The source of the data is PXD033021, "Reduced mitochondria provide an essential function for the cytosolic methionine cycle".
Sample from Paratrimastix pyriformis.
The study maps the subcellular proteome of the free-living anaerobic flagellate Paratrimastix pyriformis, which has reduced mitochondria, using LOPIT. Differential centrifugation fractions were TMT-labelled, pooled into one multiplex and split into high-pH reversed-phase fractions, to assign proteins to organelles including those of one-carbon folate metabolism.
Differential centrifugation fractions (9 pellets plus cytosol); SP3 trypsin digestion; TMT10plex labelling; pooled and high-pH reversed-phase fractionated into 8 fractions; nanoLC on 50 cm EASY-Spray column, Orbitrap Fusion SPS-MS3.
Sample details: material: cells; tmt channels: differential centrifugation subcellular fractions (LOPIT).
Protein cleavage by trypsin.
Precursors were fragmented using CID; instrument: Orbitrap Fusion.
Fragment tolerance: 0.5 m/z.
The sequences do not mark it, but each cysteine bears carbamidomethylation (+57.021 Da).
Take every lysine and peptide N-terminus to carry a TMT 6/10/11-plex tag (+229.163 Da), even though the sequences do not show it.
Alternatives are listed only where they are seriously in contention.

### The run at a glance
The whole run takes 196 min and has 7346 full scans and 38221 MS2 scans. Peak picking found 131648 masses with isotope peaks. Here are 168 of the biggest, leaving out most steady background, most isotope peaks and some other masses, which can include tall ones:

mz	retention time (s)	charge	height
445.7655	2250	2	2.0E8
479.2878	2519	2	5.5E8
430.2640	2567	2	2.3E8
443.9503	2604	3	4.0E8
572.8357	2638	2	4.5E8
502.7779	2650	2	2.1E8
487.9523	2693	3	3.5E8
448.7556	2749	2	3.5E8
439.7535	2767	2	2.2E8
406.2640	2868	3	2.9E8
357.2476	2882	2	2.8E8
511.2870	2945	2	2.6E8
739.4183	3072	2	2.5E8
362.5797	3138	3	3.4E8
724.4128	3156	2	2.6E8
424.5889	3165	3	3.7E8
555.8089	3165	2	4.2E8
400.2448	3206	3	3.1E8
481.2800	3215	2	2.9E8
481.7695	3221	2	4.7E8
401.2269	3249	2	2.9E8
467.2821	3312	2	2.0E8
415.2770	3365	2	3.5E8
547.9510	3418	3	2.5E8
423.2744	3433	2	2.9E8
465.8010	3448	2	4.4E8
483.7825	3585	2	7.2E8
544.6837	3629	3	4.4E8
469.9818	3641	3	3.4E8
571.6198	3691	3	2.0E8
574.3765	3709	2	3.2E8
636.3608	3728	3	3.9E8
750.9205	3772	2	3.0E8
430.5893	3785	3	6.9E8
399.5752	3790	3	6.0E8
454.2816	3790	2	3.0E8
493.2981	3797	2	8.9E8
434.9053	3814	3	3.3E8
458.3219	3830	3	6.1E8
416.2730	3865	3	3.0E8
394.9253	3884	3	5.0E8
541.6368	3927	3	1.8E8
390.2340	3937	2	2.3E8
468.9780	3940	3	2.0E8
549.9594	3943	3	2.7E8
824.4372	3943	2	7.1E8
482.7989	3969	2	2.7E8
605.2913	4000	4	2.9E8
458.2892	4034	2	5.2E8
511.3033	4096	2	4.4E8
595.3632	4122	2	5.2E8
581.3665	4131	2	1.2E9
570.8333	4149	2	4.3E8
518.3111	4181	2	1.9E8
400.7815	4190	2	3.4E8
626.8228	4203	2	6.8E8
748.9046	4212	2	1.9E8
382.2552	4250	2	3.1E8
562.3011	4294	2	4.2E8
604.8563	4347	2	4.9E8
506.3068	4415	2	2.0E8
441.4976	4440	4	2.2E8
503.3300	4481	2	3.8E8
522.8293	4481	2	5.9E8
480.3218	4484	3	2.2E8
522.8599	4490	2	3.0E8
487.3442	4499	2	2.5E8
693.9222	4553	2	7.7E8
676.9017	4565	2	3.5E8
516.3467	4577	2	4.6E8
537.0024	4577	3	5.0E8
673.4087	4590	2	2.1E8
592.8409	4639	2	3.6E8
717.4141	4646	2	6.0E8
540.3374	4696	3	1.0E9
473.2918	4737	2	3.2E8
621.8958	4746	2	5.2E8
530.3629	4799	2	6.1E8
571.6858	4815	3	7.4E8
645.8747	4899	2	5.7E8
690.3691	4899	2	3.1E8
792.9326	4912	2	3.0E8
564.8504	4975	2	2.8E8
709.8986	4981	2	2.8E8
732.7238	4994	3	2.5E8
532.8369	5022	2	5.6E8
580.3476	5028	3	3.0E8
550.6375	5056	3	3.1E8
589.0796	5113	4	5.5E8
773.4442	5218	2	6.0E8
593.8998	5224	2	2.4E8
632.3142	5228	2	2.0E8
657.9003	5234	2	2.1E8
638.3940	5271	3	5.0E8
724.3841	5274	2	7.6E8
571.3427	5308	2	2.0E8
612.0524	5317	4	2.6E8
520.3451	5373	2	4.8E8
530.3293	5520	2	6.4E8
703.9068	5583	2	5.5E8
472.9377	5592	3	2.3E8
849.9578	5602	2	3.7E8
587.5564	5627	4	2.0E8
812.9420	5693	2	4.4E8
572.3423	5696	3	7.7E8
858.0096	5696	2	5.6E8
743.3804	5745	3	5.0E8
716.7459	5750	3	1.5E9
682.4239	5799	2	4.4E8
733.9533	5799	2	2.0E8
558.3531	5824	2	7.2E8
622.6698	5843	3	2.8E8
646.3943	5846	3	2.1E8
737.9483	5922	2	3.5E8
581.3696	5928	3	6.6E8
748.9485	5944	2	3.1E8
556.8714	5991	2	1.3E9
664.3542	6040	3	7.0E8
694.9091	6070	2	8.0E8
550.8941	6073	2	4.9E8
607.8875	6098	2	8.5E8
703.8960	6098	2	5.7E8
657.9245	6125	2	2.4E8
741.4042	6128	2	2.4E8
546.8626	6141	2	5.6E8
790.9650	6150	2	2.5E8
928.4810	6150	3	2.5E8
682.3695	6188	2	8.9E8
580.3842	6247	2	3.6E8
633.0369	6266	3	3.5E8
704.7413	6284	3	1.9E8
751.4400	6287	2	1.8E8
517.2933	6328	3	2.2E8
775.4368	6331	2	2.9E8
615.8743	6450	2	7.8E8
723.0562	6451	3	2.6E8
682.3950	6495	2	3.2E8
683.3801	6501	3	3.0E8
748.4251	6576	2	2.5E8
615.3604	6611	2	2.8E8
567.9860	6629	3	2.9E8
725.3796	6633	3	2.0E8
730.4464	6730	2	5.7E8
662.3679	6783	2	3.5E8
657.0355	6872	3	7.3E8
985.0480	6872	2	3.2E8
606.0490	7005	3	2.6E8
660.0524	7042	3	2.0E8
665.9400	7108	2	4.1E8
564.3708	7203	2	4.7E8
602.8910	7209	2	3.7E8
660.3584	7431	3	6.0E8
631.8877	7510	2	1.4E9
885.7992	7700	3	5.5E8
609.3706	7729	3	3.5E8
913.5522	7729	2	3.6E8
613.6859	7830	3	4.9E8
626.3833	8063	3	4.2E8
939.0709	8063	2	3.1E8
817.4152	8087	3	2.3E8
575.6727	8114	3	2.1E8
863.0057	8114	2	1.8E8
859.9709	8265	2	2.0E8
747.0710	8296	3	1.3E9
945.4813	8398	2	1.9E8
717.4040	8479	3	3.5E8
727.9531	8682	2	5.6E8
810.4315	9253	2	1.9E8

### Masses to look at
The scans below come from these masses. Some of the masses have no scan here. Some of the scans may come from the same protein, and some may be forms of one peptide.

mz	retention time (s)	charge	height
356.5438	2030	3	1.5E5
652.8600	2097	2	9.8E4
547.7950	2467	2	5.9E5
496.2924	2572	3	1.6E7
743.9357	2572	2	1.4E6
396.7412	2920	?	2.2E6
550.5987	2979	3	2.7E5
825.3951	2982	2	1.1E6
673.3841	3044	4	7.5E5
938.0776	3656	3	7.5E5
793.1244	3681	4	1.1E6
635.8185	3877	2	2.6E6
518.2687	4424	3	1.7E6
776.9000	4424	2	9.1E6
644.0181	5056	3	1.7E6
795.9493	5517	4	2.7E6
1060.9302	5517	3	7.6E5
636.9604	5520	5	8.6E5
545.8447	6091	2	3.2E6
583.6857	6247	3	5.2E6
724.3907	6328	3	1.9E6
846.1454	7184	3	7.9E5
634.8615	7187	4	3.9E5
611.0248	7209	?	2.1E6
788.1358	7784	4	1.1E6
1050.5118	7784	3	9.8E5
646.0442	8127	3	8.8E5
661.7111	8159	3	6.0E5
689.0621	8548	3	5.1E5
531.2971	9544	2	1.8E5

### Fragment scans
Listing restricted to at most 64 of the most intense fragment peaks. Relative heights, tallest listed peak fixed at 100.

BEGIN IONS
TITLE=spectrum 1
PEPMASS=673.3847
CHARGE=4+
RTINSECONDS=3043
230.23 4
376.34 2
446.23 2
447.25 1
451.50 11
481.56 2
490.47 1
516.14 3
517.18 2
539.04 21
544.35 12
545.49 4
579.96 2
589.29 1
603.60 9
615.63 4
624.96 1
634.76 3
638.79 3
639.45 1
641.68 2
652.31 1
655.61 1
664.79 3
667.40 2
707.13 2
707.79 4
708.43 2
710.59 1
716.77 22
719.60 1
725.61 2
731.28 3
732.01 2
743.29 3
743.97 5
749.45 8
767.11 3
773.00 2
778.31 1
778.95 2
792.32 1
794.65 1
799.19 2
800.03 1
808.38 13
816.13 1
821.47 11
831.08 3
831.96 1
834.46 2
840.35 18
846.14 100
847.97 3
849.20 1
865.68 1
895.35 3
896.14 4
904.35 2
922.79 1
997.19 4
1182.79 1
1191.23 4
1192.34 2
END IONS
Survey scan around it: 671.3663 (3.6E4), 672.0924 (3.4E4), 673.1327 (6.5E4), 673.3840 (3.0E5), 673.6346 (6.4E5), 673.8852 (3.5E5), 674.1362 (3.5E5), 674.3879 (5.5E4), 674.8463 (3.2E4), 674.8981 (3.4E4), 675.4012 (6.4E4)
Fragment ions:
- 376.34: y1 +K
- 544.35: y3 +PA
- 451.50: y4 2+ +K
- 615.63: y7 2+ +AQE
- 707.79: y9 2+ +GQ
- 808.38: y11 2+ +EA
- 446.23: b2 +SE
- 481.56: b5 2+ +ASK
- 603.60: b7 2+ +DE
- 638.79: b8 2+ +A
- 767.11: b11 2+ +GQA
- 831.08: b12 2+ +Q
- 716.77: b14 3+ +EK
- 539.04: b6 2+ or y11 3+
- 545.49: y3 M+1
ID: SEASKDEAGQAQEKPAK
Estimated confidence: almost certain

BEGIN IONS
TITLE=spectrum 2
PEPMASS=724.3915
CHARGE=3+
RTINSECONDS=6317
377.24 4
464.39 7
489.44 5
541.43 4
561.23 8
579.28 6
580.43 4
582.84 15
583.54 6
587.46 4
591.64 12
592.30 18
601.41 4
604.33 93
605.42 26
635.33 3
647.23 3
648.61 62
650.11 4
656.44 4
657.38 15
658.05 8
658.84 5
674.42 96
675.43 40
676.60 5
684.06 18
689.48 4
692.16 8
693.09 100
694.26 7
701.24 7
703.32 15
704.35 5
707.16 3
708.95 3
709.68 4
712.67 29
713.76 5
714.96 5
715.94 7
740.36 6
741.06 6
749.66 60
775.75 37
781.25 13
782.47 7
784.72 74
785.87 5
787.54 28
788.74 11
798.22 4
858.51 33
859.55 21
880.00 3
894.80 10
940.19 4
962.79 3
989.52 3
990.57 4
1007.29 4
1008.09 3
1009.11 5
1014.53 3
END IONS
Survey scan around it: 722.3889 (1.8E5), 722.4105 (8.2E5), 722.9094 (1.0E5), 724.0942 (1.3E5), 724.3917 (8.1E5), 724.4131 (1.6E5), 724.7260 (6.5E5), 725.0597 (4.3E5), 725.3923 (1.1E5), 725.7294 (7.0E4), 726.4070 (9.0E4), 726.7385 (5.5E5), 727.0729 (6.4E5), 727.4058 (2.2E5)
Fragment ions:
- 377.24: y3 +TTR
- 464.39: y4 +S
- 674.42: y6 +PL
- 787.54: y7 +I
- 858.51: y8 +A
- 989.52: y9 +M
- 784.72: y15 2+
- 604.33: b4
- 592.30: b10 2+
- 693.09: b12 2+ +MA
- 749.66: b13 2+ +I
- 656.44: y6-H2O
- 582.84: b10-H2O 2+
- 648.61: b11-H2O 2+
- 684.06: b12-H2O 2+
- 657.38: b11 2+ or y6-NH3
- 605.42: b4 M+1
- 675.43: y6 M+1
- 859.55: y8 M+1
ID: TSSVPPPEGTMAIPLSTTR
Estimated confidence: almost certain

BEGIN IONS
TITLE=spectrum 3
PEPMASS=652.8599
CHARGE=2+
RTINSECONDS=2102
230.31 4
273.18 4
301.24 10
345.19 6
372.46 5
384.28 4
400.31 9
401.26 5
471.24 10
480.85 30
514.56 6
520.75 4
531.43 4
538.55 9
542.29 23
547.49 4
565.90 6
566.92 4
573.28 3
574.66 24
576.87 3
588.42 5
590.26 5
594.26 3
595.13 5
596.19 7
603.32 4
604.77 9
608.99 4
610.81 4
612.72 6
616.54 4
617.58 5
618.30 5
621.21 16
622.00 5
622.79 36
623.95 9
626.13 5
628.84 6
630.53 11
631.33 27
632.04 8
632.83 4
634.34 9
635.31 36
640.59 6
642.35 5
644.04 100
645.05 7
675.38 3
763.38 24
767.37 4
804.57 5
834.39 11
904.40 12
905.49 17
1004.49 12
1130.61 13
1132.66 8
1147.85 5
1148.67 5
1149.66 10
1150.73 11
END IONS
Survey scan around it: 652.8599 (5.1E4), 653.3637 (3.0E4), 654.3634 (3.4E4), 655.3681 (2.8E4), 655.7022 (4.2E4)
Fragment ions:
- 574.66: y6
- 675.38: y7 +T
- 804.57: y8 +E
- 630.53: b3 +DRE
- 1130.61: b9
- 480.85: y9 2+ or b7 2+
- 644.04: precursor-H2O 2+
ID: DRETAASIGR
Estimated confidence: more likely than not

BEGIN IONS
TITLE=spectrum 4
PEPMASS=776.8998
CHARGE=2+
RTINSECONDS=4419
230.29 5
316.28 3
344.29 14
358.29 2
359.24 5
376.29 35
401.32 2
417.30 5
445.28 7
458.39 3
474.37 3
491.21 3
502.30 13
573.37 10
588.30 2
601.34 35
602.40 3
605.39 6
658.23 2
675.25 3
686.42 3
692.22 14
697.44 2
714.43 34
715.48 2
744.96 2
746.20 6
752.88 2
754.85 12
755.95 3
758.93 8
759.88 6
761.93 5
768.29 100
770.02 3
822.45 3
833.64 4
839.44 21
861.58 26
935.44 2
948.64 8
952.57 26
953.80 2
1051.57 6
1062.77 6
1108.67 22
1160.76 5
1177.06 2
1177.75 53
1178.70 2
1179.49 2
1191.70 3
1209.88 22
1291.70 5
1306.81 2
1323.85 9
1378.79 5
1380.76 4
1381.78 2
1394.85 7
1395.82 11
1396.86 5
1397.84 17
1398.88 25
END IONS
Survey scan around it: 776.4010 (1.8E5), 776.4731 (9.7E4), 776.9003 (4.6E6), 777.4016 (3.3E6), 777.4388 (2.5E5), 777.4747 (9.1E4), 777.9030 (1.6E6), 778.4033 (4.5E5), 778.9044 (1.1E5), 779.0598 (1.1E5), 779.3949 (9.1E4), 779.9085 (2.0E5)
Fragment ions:
- 376.29: y3 +NSR
- 491.21: y4 +D
- 692.22: y6 +SN
- 839.44: y7 +F
- 952.57: y8 +L
- 1051.57: y9 +V
- 1108.67: y10 +G
- 1209.88: y11 +T
- 344.29: b1 +N
- 445.28: b2 +T
- 502.30: b3 +G
- 601.34: b4 +V
- 714.43: b5 +L
- 861.58: b6 +F
- 948.64: b7 +S
- 1062.77: b8 +N
- 1177.75: b9 +D
- 1291.70: b10 +N
- 1378.79: b11 +S
- 358.29: y3-H2O
- 359.24: y3-NH3
- 588.30: y5-NH3
- 675.25: y6-NH3
- 822.45: y7-NH3
- 935.44: y8-NH3
- 1191.70: y11-H2O
- 697.44: b5-NH3
- 1160.76: b9-NH3
- 316.28: a1
- 417.30: a2
- 573.37: a4
- 686.42: a5
- 833.64: a6
- 768.29: precursor-H2O 2+
- 602.40: b4 M+1
- 715.48: b5 M+1
- 1178.70: b9 M+1
ID: NTGVLFSNDNSR
Estimated confidence: almost certain

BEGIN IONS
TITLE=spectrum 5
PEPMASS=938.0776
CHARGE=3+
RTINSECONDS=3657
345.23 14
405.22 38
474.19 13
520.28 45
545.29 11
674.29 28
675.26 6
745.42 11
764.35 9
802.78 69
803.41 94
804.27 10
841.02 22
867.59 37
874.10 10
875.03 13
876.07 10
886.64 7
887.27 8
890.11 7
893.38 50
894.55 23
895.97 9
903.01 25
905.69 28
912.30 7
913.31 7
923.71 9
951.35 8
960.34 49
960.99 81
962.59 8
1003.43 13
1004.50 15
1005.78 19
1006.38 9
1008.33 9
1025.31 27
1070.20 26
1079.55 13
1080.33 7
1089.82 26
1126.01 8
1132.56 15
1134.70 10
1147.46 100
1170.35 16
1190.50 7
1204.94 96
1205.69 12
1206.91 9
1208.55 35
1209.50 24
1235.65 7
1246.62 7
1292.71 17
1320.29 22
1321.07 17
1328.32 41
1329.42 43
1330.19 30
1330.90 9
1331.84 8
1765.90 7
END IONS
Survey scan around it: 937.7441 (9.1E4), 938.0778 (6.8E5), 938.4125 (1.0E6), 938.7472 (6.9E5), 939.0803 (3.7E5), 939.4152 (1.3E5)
Fragment ions:
- 405.22: y3 +TER
- 520.28: y4 +D
- 764.35: y6 +ED
- 893.38: y7 +E
- 1008.33: y8 +D
- 1079.55: y9 +A
- 1208.55: y10 +E
- 841.02: y12 2+ +KD
- 905.69: y13 2+ +E
- 1005.78: y15 2+ +AE
- 1070.20: y16 2+ +E
- 1134.70: y17 2+ +E
- 1170.35: y18 2+ +A
- 345.23: b1 +D
- 474.19: b2 +E
- 545.29: b3 +A
- 674.29: b4 +E
- 803.41: b5 +E
- 1003.43: b7 +AE
- 1132.56: b8 +E
- 745.42: b9 2+ +K
- 802.78: b10 2+ +D
- 867.59: b11 2+ +E
- 903.01: b12 2+ +A
- 960.34: b13 2+ +D
- 1025.31: b14 2+ +E
- 1089.82: b15 2+ +E
- 1147.46: b16 2+ +D
- 1204.94: b17 2+ +D
- 1190.50: y10-H2O
- 951.35: b13-H2O 2+
- 675.26: b4 M+1
- 804.27: b5 M+1
- 894.55: y7 M+1
- 1209.50: y10 M+1
ID: DEAEEAEEKDEADEEDDTER
Estimated confidence: almost certain

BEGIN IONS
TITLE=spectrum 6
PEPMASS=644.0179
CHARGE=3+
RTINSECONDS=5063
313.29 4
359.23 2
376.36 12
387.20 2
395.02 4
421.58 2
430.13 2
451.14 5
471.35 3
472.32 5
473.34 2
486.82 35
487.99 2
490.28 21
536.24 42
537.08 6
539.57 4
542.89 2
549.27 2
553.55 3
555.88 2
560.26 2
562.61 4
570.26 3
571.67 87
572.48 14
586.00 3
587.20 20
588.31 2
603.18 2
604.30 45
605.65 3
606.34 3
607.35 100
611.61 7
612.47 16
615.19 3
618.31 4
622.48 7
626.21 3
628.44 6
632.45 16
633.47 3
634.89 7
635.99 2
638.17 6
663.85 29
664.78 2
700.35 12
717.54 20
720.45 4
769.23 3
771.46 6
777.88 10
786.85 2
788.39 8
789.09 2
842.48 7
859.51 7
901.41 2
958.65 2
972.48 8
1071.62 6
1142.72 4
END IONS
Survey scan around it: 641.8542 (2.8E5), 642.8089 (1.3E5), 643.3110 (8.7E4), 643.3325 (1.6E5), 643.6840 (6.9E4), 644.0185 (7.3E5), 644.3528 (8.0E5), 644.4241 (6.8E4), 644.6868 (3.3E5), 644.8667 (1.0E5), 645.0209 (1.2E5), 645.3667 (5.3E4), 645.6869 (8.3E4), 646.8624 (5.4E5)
Fragment ions:
- 376.36: y1 +K
- 490.28: y2 +N
- 604.30: y3 +N
- 717.54: y4 +L
- 788.39: y5 +A
- 859.51: y6 +A
- 958.65: y7 +V
- 786.85: y13 2+
- 587.20: b3 +QND
- 901.41: b6 +ADQ
- 972.48: b7 +A
- 486.82: b7 2+
- 1071.62: b8 +V
- 536.24: b8 2+
- 1142.72: b9 +A
- 571.67: b9 2+
- 607.35: b10 2+ +A
- 700.35: y4-NH3
- 771.46: y5-NH3
- 842.48: y6-NH3
- 777.88: b13 2+ or y13-H2O 2+
- 588.31: b3 M+1
ID: QNDADQAVAALNNK
Estimated confidence: almost certain

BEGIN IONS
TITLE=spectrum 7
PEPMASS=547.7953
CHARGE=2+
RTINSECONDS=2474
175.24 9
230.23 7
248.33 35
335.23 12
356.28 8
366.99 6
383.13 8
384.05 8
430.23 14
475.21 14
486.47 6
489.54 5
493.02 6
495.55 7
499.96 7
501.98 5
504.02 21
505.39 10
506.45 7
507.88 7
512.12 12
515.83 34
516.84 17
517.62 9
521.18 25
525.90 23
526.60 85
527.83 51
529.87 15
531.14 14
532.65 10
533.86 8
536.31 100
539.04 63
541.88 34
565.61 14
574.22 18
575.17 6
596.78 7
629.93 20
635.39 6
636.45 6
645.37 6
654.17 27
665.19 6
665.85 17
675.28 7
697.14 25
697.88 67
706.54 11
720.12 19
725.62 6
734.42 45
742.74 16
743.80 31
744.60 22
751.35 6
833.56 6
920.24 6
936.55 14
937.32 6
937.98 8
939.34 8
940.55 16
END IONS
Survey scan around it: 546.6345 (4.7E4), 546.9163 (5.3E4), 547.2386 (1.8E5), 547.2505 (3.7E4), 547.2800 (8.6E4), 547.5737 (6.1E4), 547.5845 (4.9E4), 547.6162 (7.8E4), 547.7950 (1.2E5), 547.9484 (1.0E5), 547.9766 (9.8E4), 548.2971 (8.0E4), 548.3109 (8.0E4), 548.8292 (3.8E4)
Fragment ions:
- 175.24: y1 +R
- 521.18: y5
- 751.35: y7 +MV
- 475.21: b2 +NM
- 574.22: b3 +V
- 675.28: b4 +T
- 833.56: b6 +GT
- 539.04: precursor-H2O 2+
- 575.17: b3 M+1
ID: NMVTGTSR
Estimated confidence: highly likely

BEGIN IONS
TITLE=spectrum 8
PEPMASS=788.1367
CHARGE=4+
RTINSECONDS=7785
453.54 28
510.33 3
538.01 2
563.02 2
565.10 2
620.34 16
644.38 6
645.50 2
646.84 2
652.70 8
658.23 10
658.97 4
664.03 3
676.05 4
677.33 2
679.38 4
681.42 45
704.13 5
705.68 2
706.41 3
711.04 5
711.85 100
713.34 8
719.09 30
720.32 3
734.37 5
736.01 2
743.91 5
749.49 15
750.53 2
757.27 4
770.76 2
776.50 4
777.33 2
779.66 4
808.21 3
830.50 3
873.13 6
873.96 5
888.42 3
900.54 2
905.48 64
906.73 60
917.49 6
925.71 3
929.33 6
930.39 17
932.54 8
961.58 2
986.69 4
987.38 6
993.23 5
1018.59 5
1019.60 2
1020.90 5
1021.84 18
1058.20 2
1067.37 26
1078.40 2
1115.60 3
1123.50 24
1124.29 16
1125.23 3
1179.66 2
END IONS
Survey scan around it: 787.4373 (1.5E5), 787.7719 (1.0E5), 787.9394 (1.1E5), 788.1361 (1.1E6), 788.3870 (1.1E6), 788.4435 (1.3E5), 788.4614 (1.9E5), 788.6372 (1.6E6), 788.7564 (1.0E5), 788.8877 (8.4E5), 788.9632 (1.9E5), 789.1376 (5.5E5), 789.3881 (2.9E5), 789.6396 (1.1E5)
Fragment ions:
- 679.38: y5
- 905.48: y7 +PE
- 453.54: y7 2+
- 1018.59: y8 +L
- 830.50: b6
- 961.58: b7 +M
- 1123.50: b17 2+
- 1019.60: y8 M+1
ID: ATISDLMLMQHCNLNCLPENYNLR
Estimated confidence: highly likely

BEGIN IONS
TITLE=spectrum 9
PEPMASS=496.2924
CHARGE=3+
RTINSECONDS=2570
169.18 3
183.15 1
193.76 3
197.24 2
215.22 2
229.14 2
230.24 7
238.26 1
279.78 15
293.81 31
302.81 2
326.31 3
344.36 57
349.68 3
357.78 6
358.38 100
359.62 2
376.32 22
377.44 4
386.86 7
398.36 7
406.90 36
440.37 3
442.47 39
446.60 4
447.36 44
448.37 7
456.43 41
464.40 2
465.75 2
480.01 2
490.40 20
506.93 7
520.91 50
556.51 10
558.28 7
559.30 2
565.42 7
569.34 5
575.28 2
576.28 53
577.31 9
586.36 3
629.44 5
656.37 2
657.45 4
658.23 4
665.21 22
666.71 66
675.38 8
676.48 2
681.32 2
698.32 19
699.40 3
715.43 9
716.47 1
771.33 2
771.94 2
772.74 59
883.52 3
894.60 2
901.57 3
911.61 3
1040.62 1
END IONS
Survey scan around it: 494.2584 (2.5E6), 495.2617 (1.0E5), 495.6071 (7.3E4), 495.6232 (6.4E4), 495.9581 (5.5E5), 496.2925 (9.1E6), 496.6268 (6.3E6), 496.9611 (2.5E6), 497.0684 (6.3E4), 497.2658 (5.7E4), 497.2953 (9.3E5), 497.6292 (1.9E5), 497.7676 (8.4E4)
Fragment ions:
- 376.32: y1 +K
- 447.36: y2 +A
- 576.28: y3 +E
- 675.38: y4 +V
- 772.74: y5 +P
- 386.86: y5 2+
- 901.57: y6 +E
- 193.76: b1 2+ +R
- 586.36: b3 +AE
- 293.81: b3 2+
- 715.43: b4 +E
- 406.90: b5 2+ +P
- 911.61: b6 +V
- 456.43: b6 2+
- 1040.62: b7 +E
- 520.91: b7 2+
- 556.51: b8 2+ +A
- 657.45: y4-H2O
- 442.47: y6-H2O 2+
- 440.37: b2-NH3
- 569.34: b3-NH3
- 698.32: b4-NH3
- 358.38: b4 2+ or a1
- 490.40: precursor-H2O 3+
- 377.44: y1 M+1
- 448.37: y2 M+1
- 577.31: y3 M+1
- 676.48: y4 M+1
- 699.40: b4-NH3 M+1
- 716.47: b4 M+1
ID: RAEEPVEAK
Estimated confidence: almost certain

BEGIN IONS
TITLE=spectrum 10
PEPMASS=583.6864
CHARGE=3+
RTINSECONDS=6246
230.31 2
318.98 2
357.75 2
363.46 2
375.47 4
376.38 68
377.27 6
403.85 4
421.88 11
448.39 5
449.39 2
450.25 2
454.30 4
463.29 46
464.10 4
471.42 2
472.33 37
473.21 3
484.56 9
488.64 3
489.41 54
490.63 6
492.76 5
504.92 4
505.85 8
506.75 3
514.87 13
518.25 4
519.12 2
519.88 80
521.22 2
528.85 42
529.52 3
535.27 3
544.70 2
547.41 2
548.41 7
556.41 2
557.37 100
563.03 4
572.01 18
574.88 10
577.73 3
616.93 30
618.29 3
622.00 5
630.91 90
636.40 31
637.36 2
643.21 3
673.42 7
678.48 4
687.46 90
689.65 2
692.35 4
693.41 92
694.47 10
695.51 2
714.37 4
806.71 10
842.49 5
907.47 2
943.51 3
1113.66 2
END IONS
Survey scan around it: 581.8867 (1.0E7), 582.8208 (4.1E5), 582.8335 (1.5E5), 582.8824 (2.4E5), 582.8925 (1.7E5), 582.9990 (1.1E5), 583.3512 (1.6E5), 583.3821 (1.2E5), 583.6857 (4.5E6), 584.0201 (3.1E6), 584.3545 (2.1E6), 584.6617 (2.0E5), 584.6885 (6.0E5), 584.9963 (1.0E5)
Fragment ions:
- 376.38: y1 +K
- 489.41: y2 +L
- 636.40: y3 +F
- 693.41: y4 +G
- 806.71: y5 +L
- 403.85: y5 2+
- 907.47: y6 +T
- 454.30: y6 2+
- 714.37: b4
- 842.49: b5 +Q
- 421.88: b5 2+
- 943.51: b6 +T
- 472.33: b6 2+
- 528.85: b7 2+ +L
- 1113.66: b8 +G
- 557.37: b8 2+
- 630.91: b9 2+ +F
- 687.46: b10 2+ +L
- 463.29: b6-H2O 2+
- 519.88: b7-H2O 2+
- 377.27: y1 M+1
- 637.36: y3 M+1
- 694.47: y4 M+1
ID: HLYAQTLGFLK
Estimated confidence: almost certain

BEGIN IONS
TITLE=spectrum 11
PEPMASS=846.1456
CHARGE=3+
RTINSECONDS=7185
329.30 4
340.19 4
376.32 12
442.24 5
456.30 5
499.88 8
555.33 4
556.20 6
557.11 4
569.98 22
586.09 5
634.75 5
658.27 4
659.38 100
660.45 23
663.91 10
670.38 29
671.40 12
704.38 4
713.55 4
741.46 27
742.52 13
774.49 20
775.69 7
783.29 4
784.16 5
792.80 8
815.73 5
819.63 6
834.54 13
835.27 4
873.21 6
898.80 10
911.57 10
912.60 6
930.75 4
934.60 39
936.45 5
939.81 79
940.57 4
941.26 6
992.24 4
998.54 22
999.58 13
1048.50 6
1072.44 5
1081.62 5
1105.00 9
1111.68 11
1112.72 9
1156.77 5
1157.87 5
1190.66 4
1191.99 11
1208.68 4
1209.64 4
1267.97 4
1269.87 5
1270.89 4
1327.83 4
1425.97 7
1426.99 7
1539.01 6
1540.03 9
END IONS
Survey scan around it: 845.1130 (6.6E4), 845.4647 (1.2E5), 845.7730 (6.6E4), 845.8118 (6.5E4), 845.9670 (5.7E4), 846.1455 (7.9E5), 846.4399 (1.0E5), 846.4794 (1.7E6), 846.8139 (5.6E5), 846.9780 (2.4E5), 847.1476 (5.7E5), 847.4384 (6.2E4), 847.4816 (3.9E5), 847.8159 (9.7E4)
Fragment ions:
- 376.32: y1 +K
- 659.38: y4 +PSV
- 774.49: y5 +D
- 911.57: y6 +H
- 456.30: y6 2+
- 1111.68: y8 +IS
- 898.80: y15 2+
- 1105.00: y19 2+
- 329.30: b1 +V
- 442.24: b2 +L
- 555.33: b3 +L
- 670.38: b4 +D
- 741.46: b5 +A
- 663.91: b11 2+
- 939.81: b16 2+
- 704.38: b12-H2O 2+
- 499.88: y7 2+ or b7 2+
- 998.54: y7 or b7
- 660.45: y4 M+1
- 671.40: b4 M+1
- 742.52: b5 M+1
- 775.69: y5 M+1
- 912.60: y6 M+1
- 1112.72: y8 M+1
ID: VLLDAPCTGLGVISHDPSVK
Estimated confidence: almost certain

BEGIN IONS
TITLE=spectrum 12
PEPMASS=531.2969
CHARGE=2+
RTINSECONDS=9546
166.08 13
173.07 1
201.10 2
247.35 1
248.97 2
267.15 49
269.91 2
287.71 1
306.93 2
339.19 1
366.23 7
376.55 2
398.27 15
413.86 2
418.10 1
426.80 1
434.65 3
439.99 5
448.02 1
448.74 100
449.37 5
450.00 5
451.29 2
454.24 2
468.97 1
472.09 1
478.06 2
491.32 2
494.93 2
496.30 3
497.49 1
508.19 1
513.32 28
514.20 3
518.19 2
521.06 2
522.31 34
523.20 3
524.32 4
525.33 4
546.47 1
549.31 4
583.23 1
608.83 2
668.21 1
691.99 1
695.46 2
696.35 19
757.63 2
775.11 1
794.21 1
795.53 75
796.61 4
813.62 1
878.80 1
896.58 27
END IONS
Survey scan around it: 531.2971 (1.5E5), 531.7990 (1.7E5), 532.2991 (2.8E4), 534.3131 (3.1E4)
Fragment ions:
- 166.08: y1 +F
- 267.15: y2 +T
- 366.23: y3 +V
- 513.32: y4 +F
- 549.31: b3 +TFA
- 696.35: b4 +F
- 795.53: b5 +V
- 896.58: b6 +T
- 522.31: precursor-H2O 2+
- 514.20: y4 M+1
- 796.61: b5 M+1
ID: TFAFVTF
Estimated confidence: almost certain

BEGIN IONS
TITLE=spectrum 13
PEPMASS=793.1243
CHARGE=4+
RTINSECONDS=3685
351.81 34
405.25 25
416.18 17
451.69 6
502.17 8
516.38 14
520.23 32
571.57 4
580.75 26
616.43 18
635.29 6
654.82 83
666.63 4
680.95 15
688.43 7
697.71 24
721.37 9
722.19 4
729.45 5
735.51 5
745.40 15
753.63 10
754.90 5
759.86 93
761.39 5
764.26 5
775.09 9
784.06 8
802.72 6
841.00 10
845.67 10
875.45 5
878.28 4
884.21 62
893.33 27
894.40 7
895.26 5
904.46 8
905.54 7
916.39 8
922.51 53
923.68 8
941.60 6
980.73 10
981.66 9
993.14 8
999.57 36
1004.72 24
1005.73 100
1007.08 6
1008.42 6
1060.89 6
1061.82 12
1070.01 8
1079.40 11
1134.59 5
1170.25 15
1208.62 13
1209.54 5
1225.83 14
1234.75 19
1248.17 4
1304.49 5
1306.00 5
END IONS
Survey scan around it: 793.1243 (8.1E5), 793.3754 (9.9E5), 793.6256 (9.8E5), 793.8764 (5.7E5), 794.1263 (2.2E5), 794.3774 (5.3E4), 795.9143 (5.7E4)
Compared with scan 5, this peptide measures about 357.26 Da heavier. The peaks in common include that scan's y7, y8, y9, y12 2+, y15 2+, y16 2+, y17 2+ and y18 2+.
Fragment ions:
- 405.25: y3 +TER
- 520.23: y4 +D
- 635.29: y5 +D
- 764.26: y6 +E
- 893.33: y7 +E
- 1008.42: y8 +D
- 1079.40: y9 +A
- 841.00: y12 2+ +KDE
- 1005.73: y15 2+ +AEE
- 1070.01: y16 2+ +E
- 1134.59: y17 2+ +E
- 1170.25: y18 2+ +A
- 1234.75: y19 2+ +E
- 351.81: b2 2+ +KD
- 416.18: b3 2+ +E
- 516.38: b5 2+ +AE
- 580.75: b6 2+ +E
- 680.95: b8 2+ +AE
- 745.40: b9 2+ +E
- 654.82: b11 3+ +KD
- 697.71: b12 3+ +E
- 721.37: b13 3+ +A
- 759.86: b14 3+ +D
- 884.21: b17 3+ +EED
- 922.51: b18 3+ +D
- 999.57: b20 3+ +TE
- 502.17: y4-H2O
- 616.43: b7 2+ or b10 3+
- 894.40: y7 M+1
ID: KDEAEEAEEKDEADEEDDTER
Estimated confidence: almost certain

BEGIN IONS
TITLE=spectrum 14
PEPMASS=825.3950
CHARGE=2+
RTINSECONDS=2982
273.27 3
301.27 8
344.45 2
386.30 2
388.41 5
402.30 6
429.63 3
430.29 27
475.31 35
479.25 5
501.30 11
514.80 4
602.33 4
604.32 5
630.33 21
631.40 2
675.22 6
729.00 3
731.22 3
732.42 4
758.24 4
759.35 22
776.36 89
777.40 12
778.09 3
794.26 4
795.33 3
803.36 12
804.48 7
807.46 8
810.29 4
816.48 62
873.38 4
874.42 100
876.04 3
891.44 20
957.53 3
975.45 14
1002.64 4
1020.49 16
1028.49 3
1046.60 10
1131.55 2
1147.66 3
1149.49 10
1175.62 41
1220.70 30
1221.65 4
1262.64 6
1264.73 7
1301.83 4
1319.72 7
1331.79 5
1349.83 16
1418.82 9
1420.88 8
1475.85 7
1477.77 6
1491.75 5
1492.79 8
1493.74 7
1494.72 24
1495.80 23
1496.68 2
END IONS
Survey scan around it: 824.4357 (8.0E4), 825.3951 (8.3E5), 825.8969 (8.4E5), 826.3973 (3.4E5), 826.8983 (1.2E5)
Fragment ions:
- 475.31: y5
- 604.32: y6 +E
- 776.36: y8 +TA
- 891.44: y9 +D
- 1020.49: y10 +E
- 1149.49: y11 +E
- 1220.70: y12 +A
- 301.27: b1 +A
- 430.29: b2 +E
- 501.30: b3 +A
- 630.33: b4 +E
- 874.42: b6 +ED
- 975.45: b7 +T
- 1046.60: b8 +A
- 1175.62: b9 +E
- 1262.64: b10 +S
- 1319.72: b11 +G
- 1418.82: b12 +V
- 873.38: y9-H2O
- 1131.55: y11-H2O
- 957.53: b7-H2O
- 1028.49: b8-H2O
- 273.27: a1
- 402.30: a2
- 602.33: a4
- 759.35: b5 or y8-NH3
- 816.48: precursor-H2O 2+
- 631.40: b4 M+1
- 777.40: y8 M+1
- 1221.65: y12 M+1
ID: AEAEEDTAESGVGR
Estimated confidence: almost certain

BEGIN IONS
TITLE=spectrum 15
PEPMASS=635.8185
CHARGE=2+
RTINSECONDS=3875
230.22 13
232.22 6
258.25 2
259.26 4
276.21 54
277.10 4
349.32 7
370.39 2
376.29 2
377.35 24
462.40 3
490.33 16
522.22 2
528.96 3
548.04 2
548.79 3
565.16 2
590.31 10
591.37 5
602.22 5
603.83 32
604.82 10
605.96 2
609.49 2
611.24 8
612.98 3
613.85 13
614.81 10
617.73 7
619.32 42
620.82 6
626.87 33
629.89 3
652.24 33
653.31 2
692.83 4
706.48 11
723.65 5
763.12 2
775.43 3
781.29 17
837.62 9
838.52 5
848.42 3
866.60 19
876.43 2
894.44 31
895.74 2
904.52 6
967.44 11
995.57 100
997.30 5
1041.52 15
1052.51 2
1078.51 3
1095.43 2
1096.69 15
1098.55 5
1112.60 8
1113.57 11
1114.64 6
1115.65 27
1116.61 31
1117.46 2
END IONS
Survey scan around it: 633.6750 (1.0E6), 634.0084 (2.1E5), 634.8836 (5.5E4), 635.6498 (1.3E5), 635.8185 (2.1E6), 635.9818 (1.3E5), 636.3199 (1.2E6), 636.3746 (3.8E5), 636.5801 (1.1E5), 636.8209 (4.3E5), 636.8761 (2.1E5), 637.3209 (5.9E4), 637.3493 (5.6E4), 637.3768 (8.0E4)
Fragment ions:
- 276.21: y2 +TR
- 565.16: y4 +CE
- 652.24: y5 +S
- 781.29: y6 +E
- 894.44: y7 +I
- 377.35: b1 +F
- 490.33: b2 +I
- 619.32: b3 +E
- 706.48: b4 +S
- 866.60: b5 +C
- 995.57: b6 +E
- 1096.69: b7 +T
- 258.25: y2-H2O
- 259.26: y2-NH3
- 876.43: y7-H2O
- 848.42: b5-H2O
- 1078.51: b7-H2O
- 349.32: a1
- 462.40: a2
- 967.44: a6
- 626.87: precursor-H2O 2+
- 653.31: y5 M+1
ID: FIESCETR
Estimated confidence: almost certain

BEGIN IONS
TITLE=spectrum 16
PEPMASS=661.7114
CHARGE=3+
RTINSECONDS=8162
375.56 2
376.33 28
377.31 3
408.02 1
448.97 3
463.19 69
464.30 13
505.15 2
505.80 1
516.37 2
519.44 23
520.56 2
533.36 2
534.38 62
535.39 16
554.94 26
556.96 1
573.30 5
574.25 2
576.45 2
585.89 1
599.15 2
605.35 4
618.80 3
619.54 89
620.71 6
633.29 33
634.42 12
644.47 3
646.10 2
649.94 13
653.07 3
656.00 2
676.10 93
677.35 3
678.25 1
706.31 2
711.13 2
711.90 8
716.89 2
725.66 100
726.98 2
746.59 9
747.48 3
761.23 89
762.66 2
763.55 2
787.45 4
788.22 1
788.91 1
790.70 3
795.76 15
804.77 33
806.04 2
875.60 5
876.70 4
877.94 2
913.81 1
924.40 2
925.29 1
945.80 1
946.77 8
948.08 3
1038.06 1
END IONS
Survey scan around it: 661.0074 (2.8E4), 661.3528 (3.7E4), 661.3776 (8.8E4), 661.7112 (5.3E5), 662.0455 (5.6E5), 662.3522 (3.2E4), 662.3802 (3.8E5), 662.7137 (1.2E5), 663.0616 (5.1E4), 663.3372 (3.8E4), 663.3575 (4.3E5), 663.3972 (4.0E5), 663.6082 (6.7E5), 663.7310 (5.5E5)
Fragment ions:
- 376.33: y1 +K
- 534.38: y3 +AS
- 633.29: y4 +V
- 746.59: y5 +L
- 875.60: y6 +E
- 599.15: y9 2+ +HLA
- 573.30: b3 +LDD
- 787.45: b5 +VD
- 519.44: b7 2+ +HL
- 554.94: b8 2+ +A
- 619.54: b9 2+ +E
- 676.10: b10 2+ +L
- 725.66: b11 2+ +V
- 761.23: b12 2+ +A
- 804.77: b13 2+ +S
- 795.76: b13-H2O 2+
- 644.47: a4
- 463.19: y2 or b6 2+
- 377.31: y1 M+1
- 535.39: y3 M+1
- 574.25: b3 M+1
- 634.42: y4 M+1
- 747.48: y5 M+1
ID: LDDVDHLAELVASK
Estimated confidence: almost certain

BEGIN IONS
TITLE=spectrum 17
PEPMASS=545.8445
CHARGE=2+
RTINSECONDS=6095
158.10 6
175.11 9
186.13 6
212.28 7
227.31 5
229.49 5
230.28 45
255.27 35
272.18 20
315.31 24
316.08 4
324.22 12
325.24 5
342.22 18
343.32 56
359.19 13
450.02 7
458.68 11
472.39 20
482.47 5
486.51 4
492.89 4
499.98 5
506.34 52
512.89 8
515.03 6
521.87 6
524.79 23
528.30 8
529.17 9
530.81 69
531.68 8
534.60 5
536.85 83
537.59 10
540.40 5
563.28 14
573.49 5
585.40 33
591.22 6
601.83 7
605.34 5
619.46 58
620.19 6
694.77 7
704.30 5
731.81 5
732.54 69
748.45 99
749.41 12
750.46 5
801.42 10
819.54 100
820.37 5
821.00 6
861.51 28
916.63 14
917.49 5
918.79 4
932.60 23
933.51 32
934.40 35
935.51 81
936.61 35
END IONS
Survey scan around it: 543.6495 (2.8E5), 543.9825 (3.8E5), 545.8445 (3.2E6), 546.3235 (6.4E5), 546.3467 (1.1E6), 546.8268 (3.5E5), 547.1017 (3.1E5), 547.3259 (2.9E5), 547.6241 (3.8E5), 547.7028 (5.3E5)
Fragment ions:
- 175.11: y1 +R
- 732.54: y6
- 916.63: b6
- 158.10: y1-NH3
- 342.22: y3-NH3
- 359.19: b1 or y3
- 472.39: b2 or y4
- 619.46: y5 or b3
- 536.85: precursor-H2O 2+
- 917.49: b6 M+1
ID: ELFLLAR
Estimated confidence: more likely than not

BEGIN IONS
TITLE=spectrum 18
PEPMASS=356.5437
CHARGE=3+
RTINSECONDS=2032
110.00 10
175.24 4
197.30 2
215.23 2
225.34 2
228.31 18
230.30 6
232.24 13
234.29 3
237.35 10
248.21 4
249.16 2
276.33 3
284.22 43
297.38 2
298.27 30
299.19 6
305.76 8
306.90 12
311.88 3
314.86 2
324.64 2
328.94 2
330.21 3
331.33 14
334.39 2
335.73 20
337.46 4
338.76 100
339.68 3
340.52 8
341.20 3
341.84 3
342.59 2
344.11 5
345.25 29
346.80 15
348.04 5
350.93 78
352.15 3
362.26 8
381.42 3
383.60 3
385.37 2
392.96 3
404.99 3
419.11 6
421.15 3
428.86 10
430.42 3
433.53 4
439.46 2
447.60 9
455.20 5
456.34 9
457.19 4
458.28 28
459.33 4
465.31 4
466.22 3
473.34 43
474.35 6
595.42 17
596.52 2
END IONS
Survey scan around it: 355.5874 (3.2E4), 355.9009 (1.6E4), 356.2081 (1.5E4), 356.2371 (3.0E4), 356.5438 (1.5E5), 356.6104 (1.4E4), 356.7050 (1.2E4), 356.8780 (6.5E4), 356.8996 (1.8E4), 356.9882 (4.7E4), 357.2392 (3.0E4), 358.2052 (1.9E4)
Fragment ions:
- 175.24: y1 +R
- 232.24: y2 +G
- 345.25: y3 +L
- 473.34: y4 +Q
- 237.35: y4 2+
- 305.76: y5 2+ +H
- 458.28: b2 +EV
- 595.42: b3 +H
- 298.27: b3 2+
- 362.26: b4 2+ +Q
- 447.60: b6 2+ +LG
- 456.34: y4-NH3
- 331.33: a1
- 350.93: precursor-H2O 3+
- 110.00: imm. H
- 457.19: y4-NH3 M+1
- 459.33: b2 M+1
- 474.35: y4 M+1
- 596.52: b3 M+1
ID: EVHQLGR
Estimated confidence: almost certain

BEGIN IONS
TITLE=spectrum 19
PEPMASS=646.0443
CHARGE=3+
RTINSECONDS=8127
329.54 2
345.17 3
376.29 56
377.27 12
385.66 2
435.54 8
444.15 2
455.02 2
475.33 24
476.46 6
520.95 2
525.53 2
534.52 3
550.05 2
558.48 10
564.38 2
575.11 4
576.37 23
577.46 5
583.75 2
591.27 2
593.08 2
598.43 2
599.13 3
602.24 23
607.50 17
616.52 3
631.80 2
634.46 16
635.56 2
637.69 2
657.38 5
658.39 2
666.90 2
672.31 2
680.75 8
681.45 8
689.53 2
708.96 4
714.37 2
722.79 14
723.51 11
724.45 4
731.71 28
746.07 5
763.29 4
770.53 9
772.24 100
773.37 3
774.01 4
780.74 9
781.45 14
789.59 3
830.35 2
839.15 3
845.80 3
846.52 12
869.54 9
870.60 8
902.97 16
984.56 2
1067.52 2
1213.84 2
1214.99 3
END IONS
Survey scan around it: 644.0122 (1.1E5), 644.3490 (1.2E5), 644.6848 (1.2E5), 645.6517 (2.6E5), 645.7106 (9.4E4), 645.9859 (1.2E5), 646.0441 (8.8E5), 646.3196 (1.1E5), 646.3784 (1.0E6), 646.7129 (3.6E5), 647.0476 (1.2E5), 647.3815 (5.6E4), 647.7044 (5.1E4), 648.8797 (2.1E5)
Fragment ions:
- 376.29: y1 +K
- 475.33: y2 +V
- 576.37: y3 +T
- 723.51: y4 +F
- 1067.52: y7 +DND
- 534.52: y7 2+
- 657.38: b4
- 770.53: b5 +L
- 869.54: b6 +V
- 984.56: b7 +D
- 550.05: b8 2+ +N
- 607.50: b9 2+ +D
- 731.71: b11 2+ +FT
- 780.74: b12 2+ +V
- 772.24: b12-H2O 2+
- 377.27: y1 M+1
- 476.46: y2 M+1
- 577.46: y3 M+1
- 658.39: b4 M+1
- 724.45: y4 M+1
ID: SLNLLVDNDFTVK
Estimated confidence: almost certain

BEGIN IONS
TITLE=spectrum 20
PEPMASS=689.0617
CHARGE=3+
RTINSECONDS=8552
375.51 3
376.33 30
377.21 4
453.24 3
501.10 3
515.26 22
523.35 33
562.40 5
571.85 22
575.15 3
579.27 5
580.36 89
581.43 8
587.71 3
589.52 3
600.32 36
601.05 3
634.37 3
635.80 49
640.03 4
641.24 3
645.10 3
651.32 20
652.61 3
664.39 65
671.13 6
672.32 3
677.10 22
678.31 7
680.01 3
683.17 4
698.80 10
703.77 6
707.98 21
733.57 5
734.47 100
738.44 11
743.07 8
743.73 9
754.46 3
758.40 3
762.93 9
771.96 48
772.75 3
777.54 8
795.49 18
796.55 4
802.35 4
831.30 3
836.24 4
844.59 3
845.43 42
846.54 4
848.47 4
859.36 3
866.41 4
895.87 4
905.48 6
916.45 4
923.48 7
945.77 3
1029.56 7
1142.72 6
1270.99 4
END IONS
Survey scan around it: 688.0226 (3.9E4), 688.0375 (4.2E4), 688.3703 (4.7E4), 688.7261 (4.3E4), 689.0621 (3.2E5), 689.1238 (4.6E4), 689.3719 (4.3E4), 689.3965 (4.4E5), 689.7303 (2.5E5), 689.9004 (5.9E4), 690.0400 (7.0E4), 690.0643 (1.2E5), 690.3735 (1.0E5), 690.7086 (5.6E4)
Fragment ions:
- 376.33: y1 +K
- 523.35: y2 +F
- 580.36: y3 +G
- 651.32: y4 +A
- 738.44: y5 +S
- 795.49: y6 +G
- 866.41: y7 +A
- 923.48: y8 +G
- 916.45: b8
- 1029.56: b9 +I
- 515.26: b9 2+
- 1142.72: b10 +L
- 571.85: b10 2+
- 600.32: b11 2+ +G
- 635.80: b12 2+ +A
- 664.39: b13 2+ +G
- 707.98: b14 2+ +S
- 743.73: b15 2+ +A
- 771.96: b16 2+ +G
- 845.43: b17 2+ +F
- 634.37: y4-NH3
- 777.54: y6-H2O
- 848.47: y7-H2O
- 905.48: y8-H2O
- 698.80: b14-H2O 2+
- 734.47: b15-H2O 2+
- 762.93: b16-H2O 2+
- 377.21: y1 M+1
- 581.43: y3 M+1
- 796.55: y6 M+1
ID: DASSLVGGILGAGSAGFK
Estimated confidence: almost certain

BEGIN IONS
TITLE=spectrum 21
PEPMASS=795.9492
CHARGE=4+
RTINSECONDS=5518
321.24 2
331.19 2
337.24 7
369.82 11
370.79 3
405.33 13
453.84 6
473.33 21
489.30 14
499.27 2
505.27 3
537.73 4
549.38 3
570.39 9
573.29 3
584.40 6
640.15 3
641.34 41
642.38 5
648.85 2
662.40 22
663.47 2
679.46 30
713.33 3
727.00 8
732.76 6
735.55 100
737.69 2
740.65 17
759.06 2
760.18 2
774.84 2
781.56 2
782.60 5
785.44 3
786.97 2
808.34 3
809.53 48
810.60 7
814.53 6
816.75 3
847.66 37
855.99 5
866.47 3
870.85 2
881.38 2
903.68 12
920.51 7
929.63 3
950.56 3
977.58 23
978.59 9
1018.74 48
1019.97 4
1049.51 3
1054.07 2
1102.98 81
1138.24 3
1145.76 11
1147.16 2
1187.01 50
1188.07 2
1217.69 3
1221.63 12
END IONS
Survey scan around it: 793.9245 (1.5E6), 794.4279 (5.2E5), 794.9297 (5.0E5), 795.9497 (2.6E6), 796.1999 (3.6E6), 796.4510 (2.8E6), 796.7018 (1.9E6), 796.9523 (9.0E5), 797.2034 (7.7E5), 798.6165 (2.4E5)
Fragment ions:
- 473.33: y2 +PK
- 740.65: y5 +PAV
- 549.38: y6 2+ +K
- 1018.74: y14 2+
- 679.46: y14 3+
- 1054.07: y15 2+ +A
- 1102.98: y16 2+ +P
- 735.55: y16 3+
- 1138.24: y17 2+ +A
- 1187.01: y18 2+ +P
- 847.66: y20 3+ +PA
- 331.19: b1 +T
- 499.27: b3 +PA
- 570.39: b4 +A
- 641.34: b5 +A
- 369.82: b6 2+ +P
- 809.53: b7 +A
- 405.33: b7 2+
- 977.58: b9 +PA
- 489.30: b9 2+
- 1145.76: b11 +PA
- 929.63: b17 2+
- 1221.63: b20 2+ +PEK
- 662.40: b13-H2O 2+ or y8 2+
- 727.00: y9 2+ or b14-H2O 2+
- 642.38: b5 M+1
- 810.60: b7 M+1
- 978.59: b9 M+1
ID: TPAAAPAPAPAPVEEEEPEKPAVPK
Estimated confidence: almost certain

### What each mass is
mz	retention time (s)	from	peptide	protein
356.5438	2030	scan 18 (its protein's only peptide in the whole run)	EVHQLGR	Uncharacterized protein (A0ABQ8UTS9) (rests on one peptide)
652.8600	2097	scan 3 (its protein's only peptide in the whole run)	DRETAASIGR (uncertain)	Uncharacterized protein (A0ABQ8U9Q1), if the peptide is right (rests on one peptide)
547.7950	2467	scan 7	NMVTGTSR	Pheromone-regulated membrane protein 10 (A0ABQ8UKQ8)
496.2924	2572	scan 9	RAEEPVEAK	Nucleolar protein 1 (A0ABQ8UXL4)
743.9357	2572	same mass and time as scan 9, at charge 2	RAEEPVEAK	Nucleolar protein 1 (A0ABQ8UXL4)
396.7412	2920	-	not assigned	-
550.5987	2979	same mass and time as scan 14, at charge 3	AEAEEDTAESGVGR	Ribosome biogenesis protein YTM1 (A0ABQ8UKU6)
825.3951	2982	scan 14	AEAEEDTAESGVGR	Ribosome biogenesis protein YTM1 (A0ABQ8UKU6)
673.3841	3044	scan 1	SEASKDEAGQAQEKPAK	N-alpha-acetyltransferase 11 (A0ABQ8US57)
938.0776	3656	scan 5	DEAEEAEEKDEADEEDDTER	Nucleolar protein 1 (A0ABQ8UXL4)
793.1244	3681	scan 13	KDEAEEAEEKDEADEEDDTER	Nucleolar protein 1 (A0ABQ8UXL4)
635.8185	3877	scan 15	FIESCETR	Nucleolar protein 1 (A0ABQ8UXL4)
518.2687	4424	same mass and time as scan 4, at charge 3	NTGVLFSNDNSR	Nucleolar protein 1 (A0ABQ8UXL4)
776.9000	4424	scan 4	NTGVLFSNDNSR	Nucleolar protein 1 (A0ABQ8UXL4)
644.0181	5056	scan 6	QNDADQAVAALNNK	RRM domain-containing protein (A0ABQ8U5T6)
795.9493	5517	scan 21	TPAAAPAPAPAPVEEEEPEKPAVPK	Nucleolar protein 1 (A0ABQ8UXL4)
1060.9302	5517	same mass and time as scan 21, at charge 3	TPAAAPAPAPAPVEEEEPEKPAVPK	Nucleolar protein 1 (A0ABQ8UXL4)
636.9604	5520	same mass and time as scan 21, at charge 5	TPAAAPAPAPAPVEEEEPEKPAVPK	Nucleolar protein 1 (A0ABQ8UXL4)
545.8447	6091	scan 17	ELFLLAR (uncertain)	Vacuolar protein 8 (A0ABQ8U4Y8), if the peptide is right
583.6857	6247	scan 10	HLYAQTLGFLK	N-alpha-acetyltransferase 11 (A0ABQ8US57)
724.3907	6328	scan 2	TSSVPPPEGTMAIPLSTTR	Ribosome biogenesis protein YTM1 (A0ABQ8UKU6)
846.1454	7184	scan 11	VLLDAPCTGLGVISHDPSVK	Nucleolar protein 1 (A0ABQ8UXL4)
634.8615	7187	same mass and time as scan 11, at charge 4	VLLDAPCTGLGVISHDPSVK	Nucleolar protein 1 (A0ABQ8UXL4)
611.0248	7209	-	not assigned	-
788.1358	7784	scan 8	ATISDLMLMQHCNLNCLPENYNLR	N-alpha-acetyltransferase 11 (A0ABQ8US57)
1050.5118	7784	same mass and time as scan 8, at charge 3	ATISDLMLMQHCNLNCLPENYNLR	N-alpha-acetyltransferase 11 (A0ABQ8US57)
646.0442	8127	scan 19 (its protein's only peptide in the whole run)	SLNLLVDNDFTVK	Mitogen-activated protein kinase (A0ABQ8UPU1) (rests on one peptide)
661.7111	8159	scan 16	LDDVDHLAELVASK	Pheromone-regulated membrane protein 10 (A0ABQ8UKQ8)
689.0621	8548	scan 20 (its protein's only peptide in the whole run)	DASSLVGGILGAGSAGFK	Dynein heavy chain 1 (A0ABQ8UPG8) (rests on one peptide)
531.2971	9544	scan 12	TFAFVTF	RRM domain-containing protein (A0ABQ8U5T6)

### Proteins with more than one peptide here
- Scans 1, 8 and 10: 3 peptides of N-alpha-acetyltransferase 11 (PAPYR_2324, A0ABQ8US57). These scans cover residues 7-30, 122-132 and 192-208 of its 220 residues.
- Scans 2 and 14: 2 peptides of Ribosome biogenesis protein YTM1 (PAPYR_5382, A0ABQ8UKU6). These scans cover residues 19-37 and 236-249 of its 510 residues.
- Scans 4, 5, 9, 11, 13, 15 and 21: 7 peptides of Nucleolar protein 1 (PAPYR_1303, A0ABQ8UXL4). These scans cover residues 177-184, 285-296, 334-353, 628-648, 827-851 and 871-879 of its 895 residues.
- Scans 6 and 12: 2 peptides of RRM domain-containing protein (PAPYR_10497, A0ABQ8U5T6). These scans cover residues 22-28 and 110-123 of its 1134 residues.
- Scans 7 and 16: 2 peptides of Pheromone-regulated membrane protein 10 (PAPYR_5734, A0ABQ8UKQ8). These scans cover residues 263-276 and 388-395 of its 752 residues.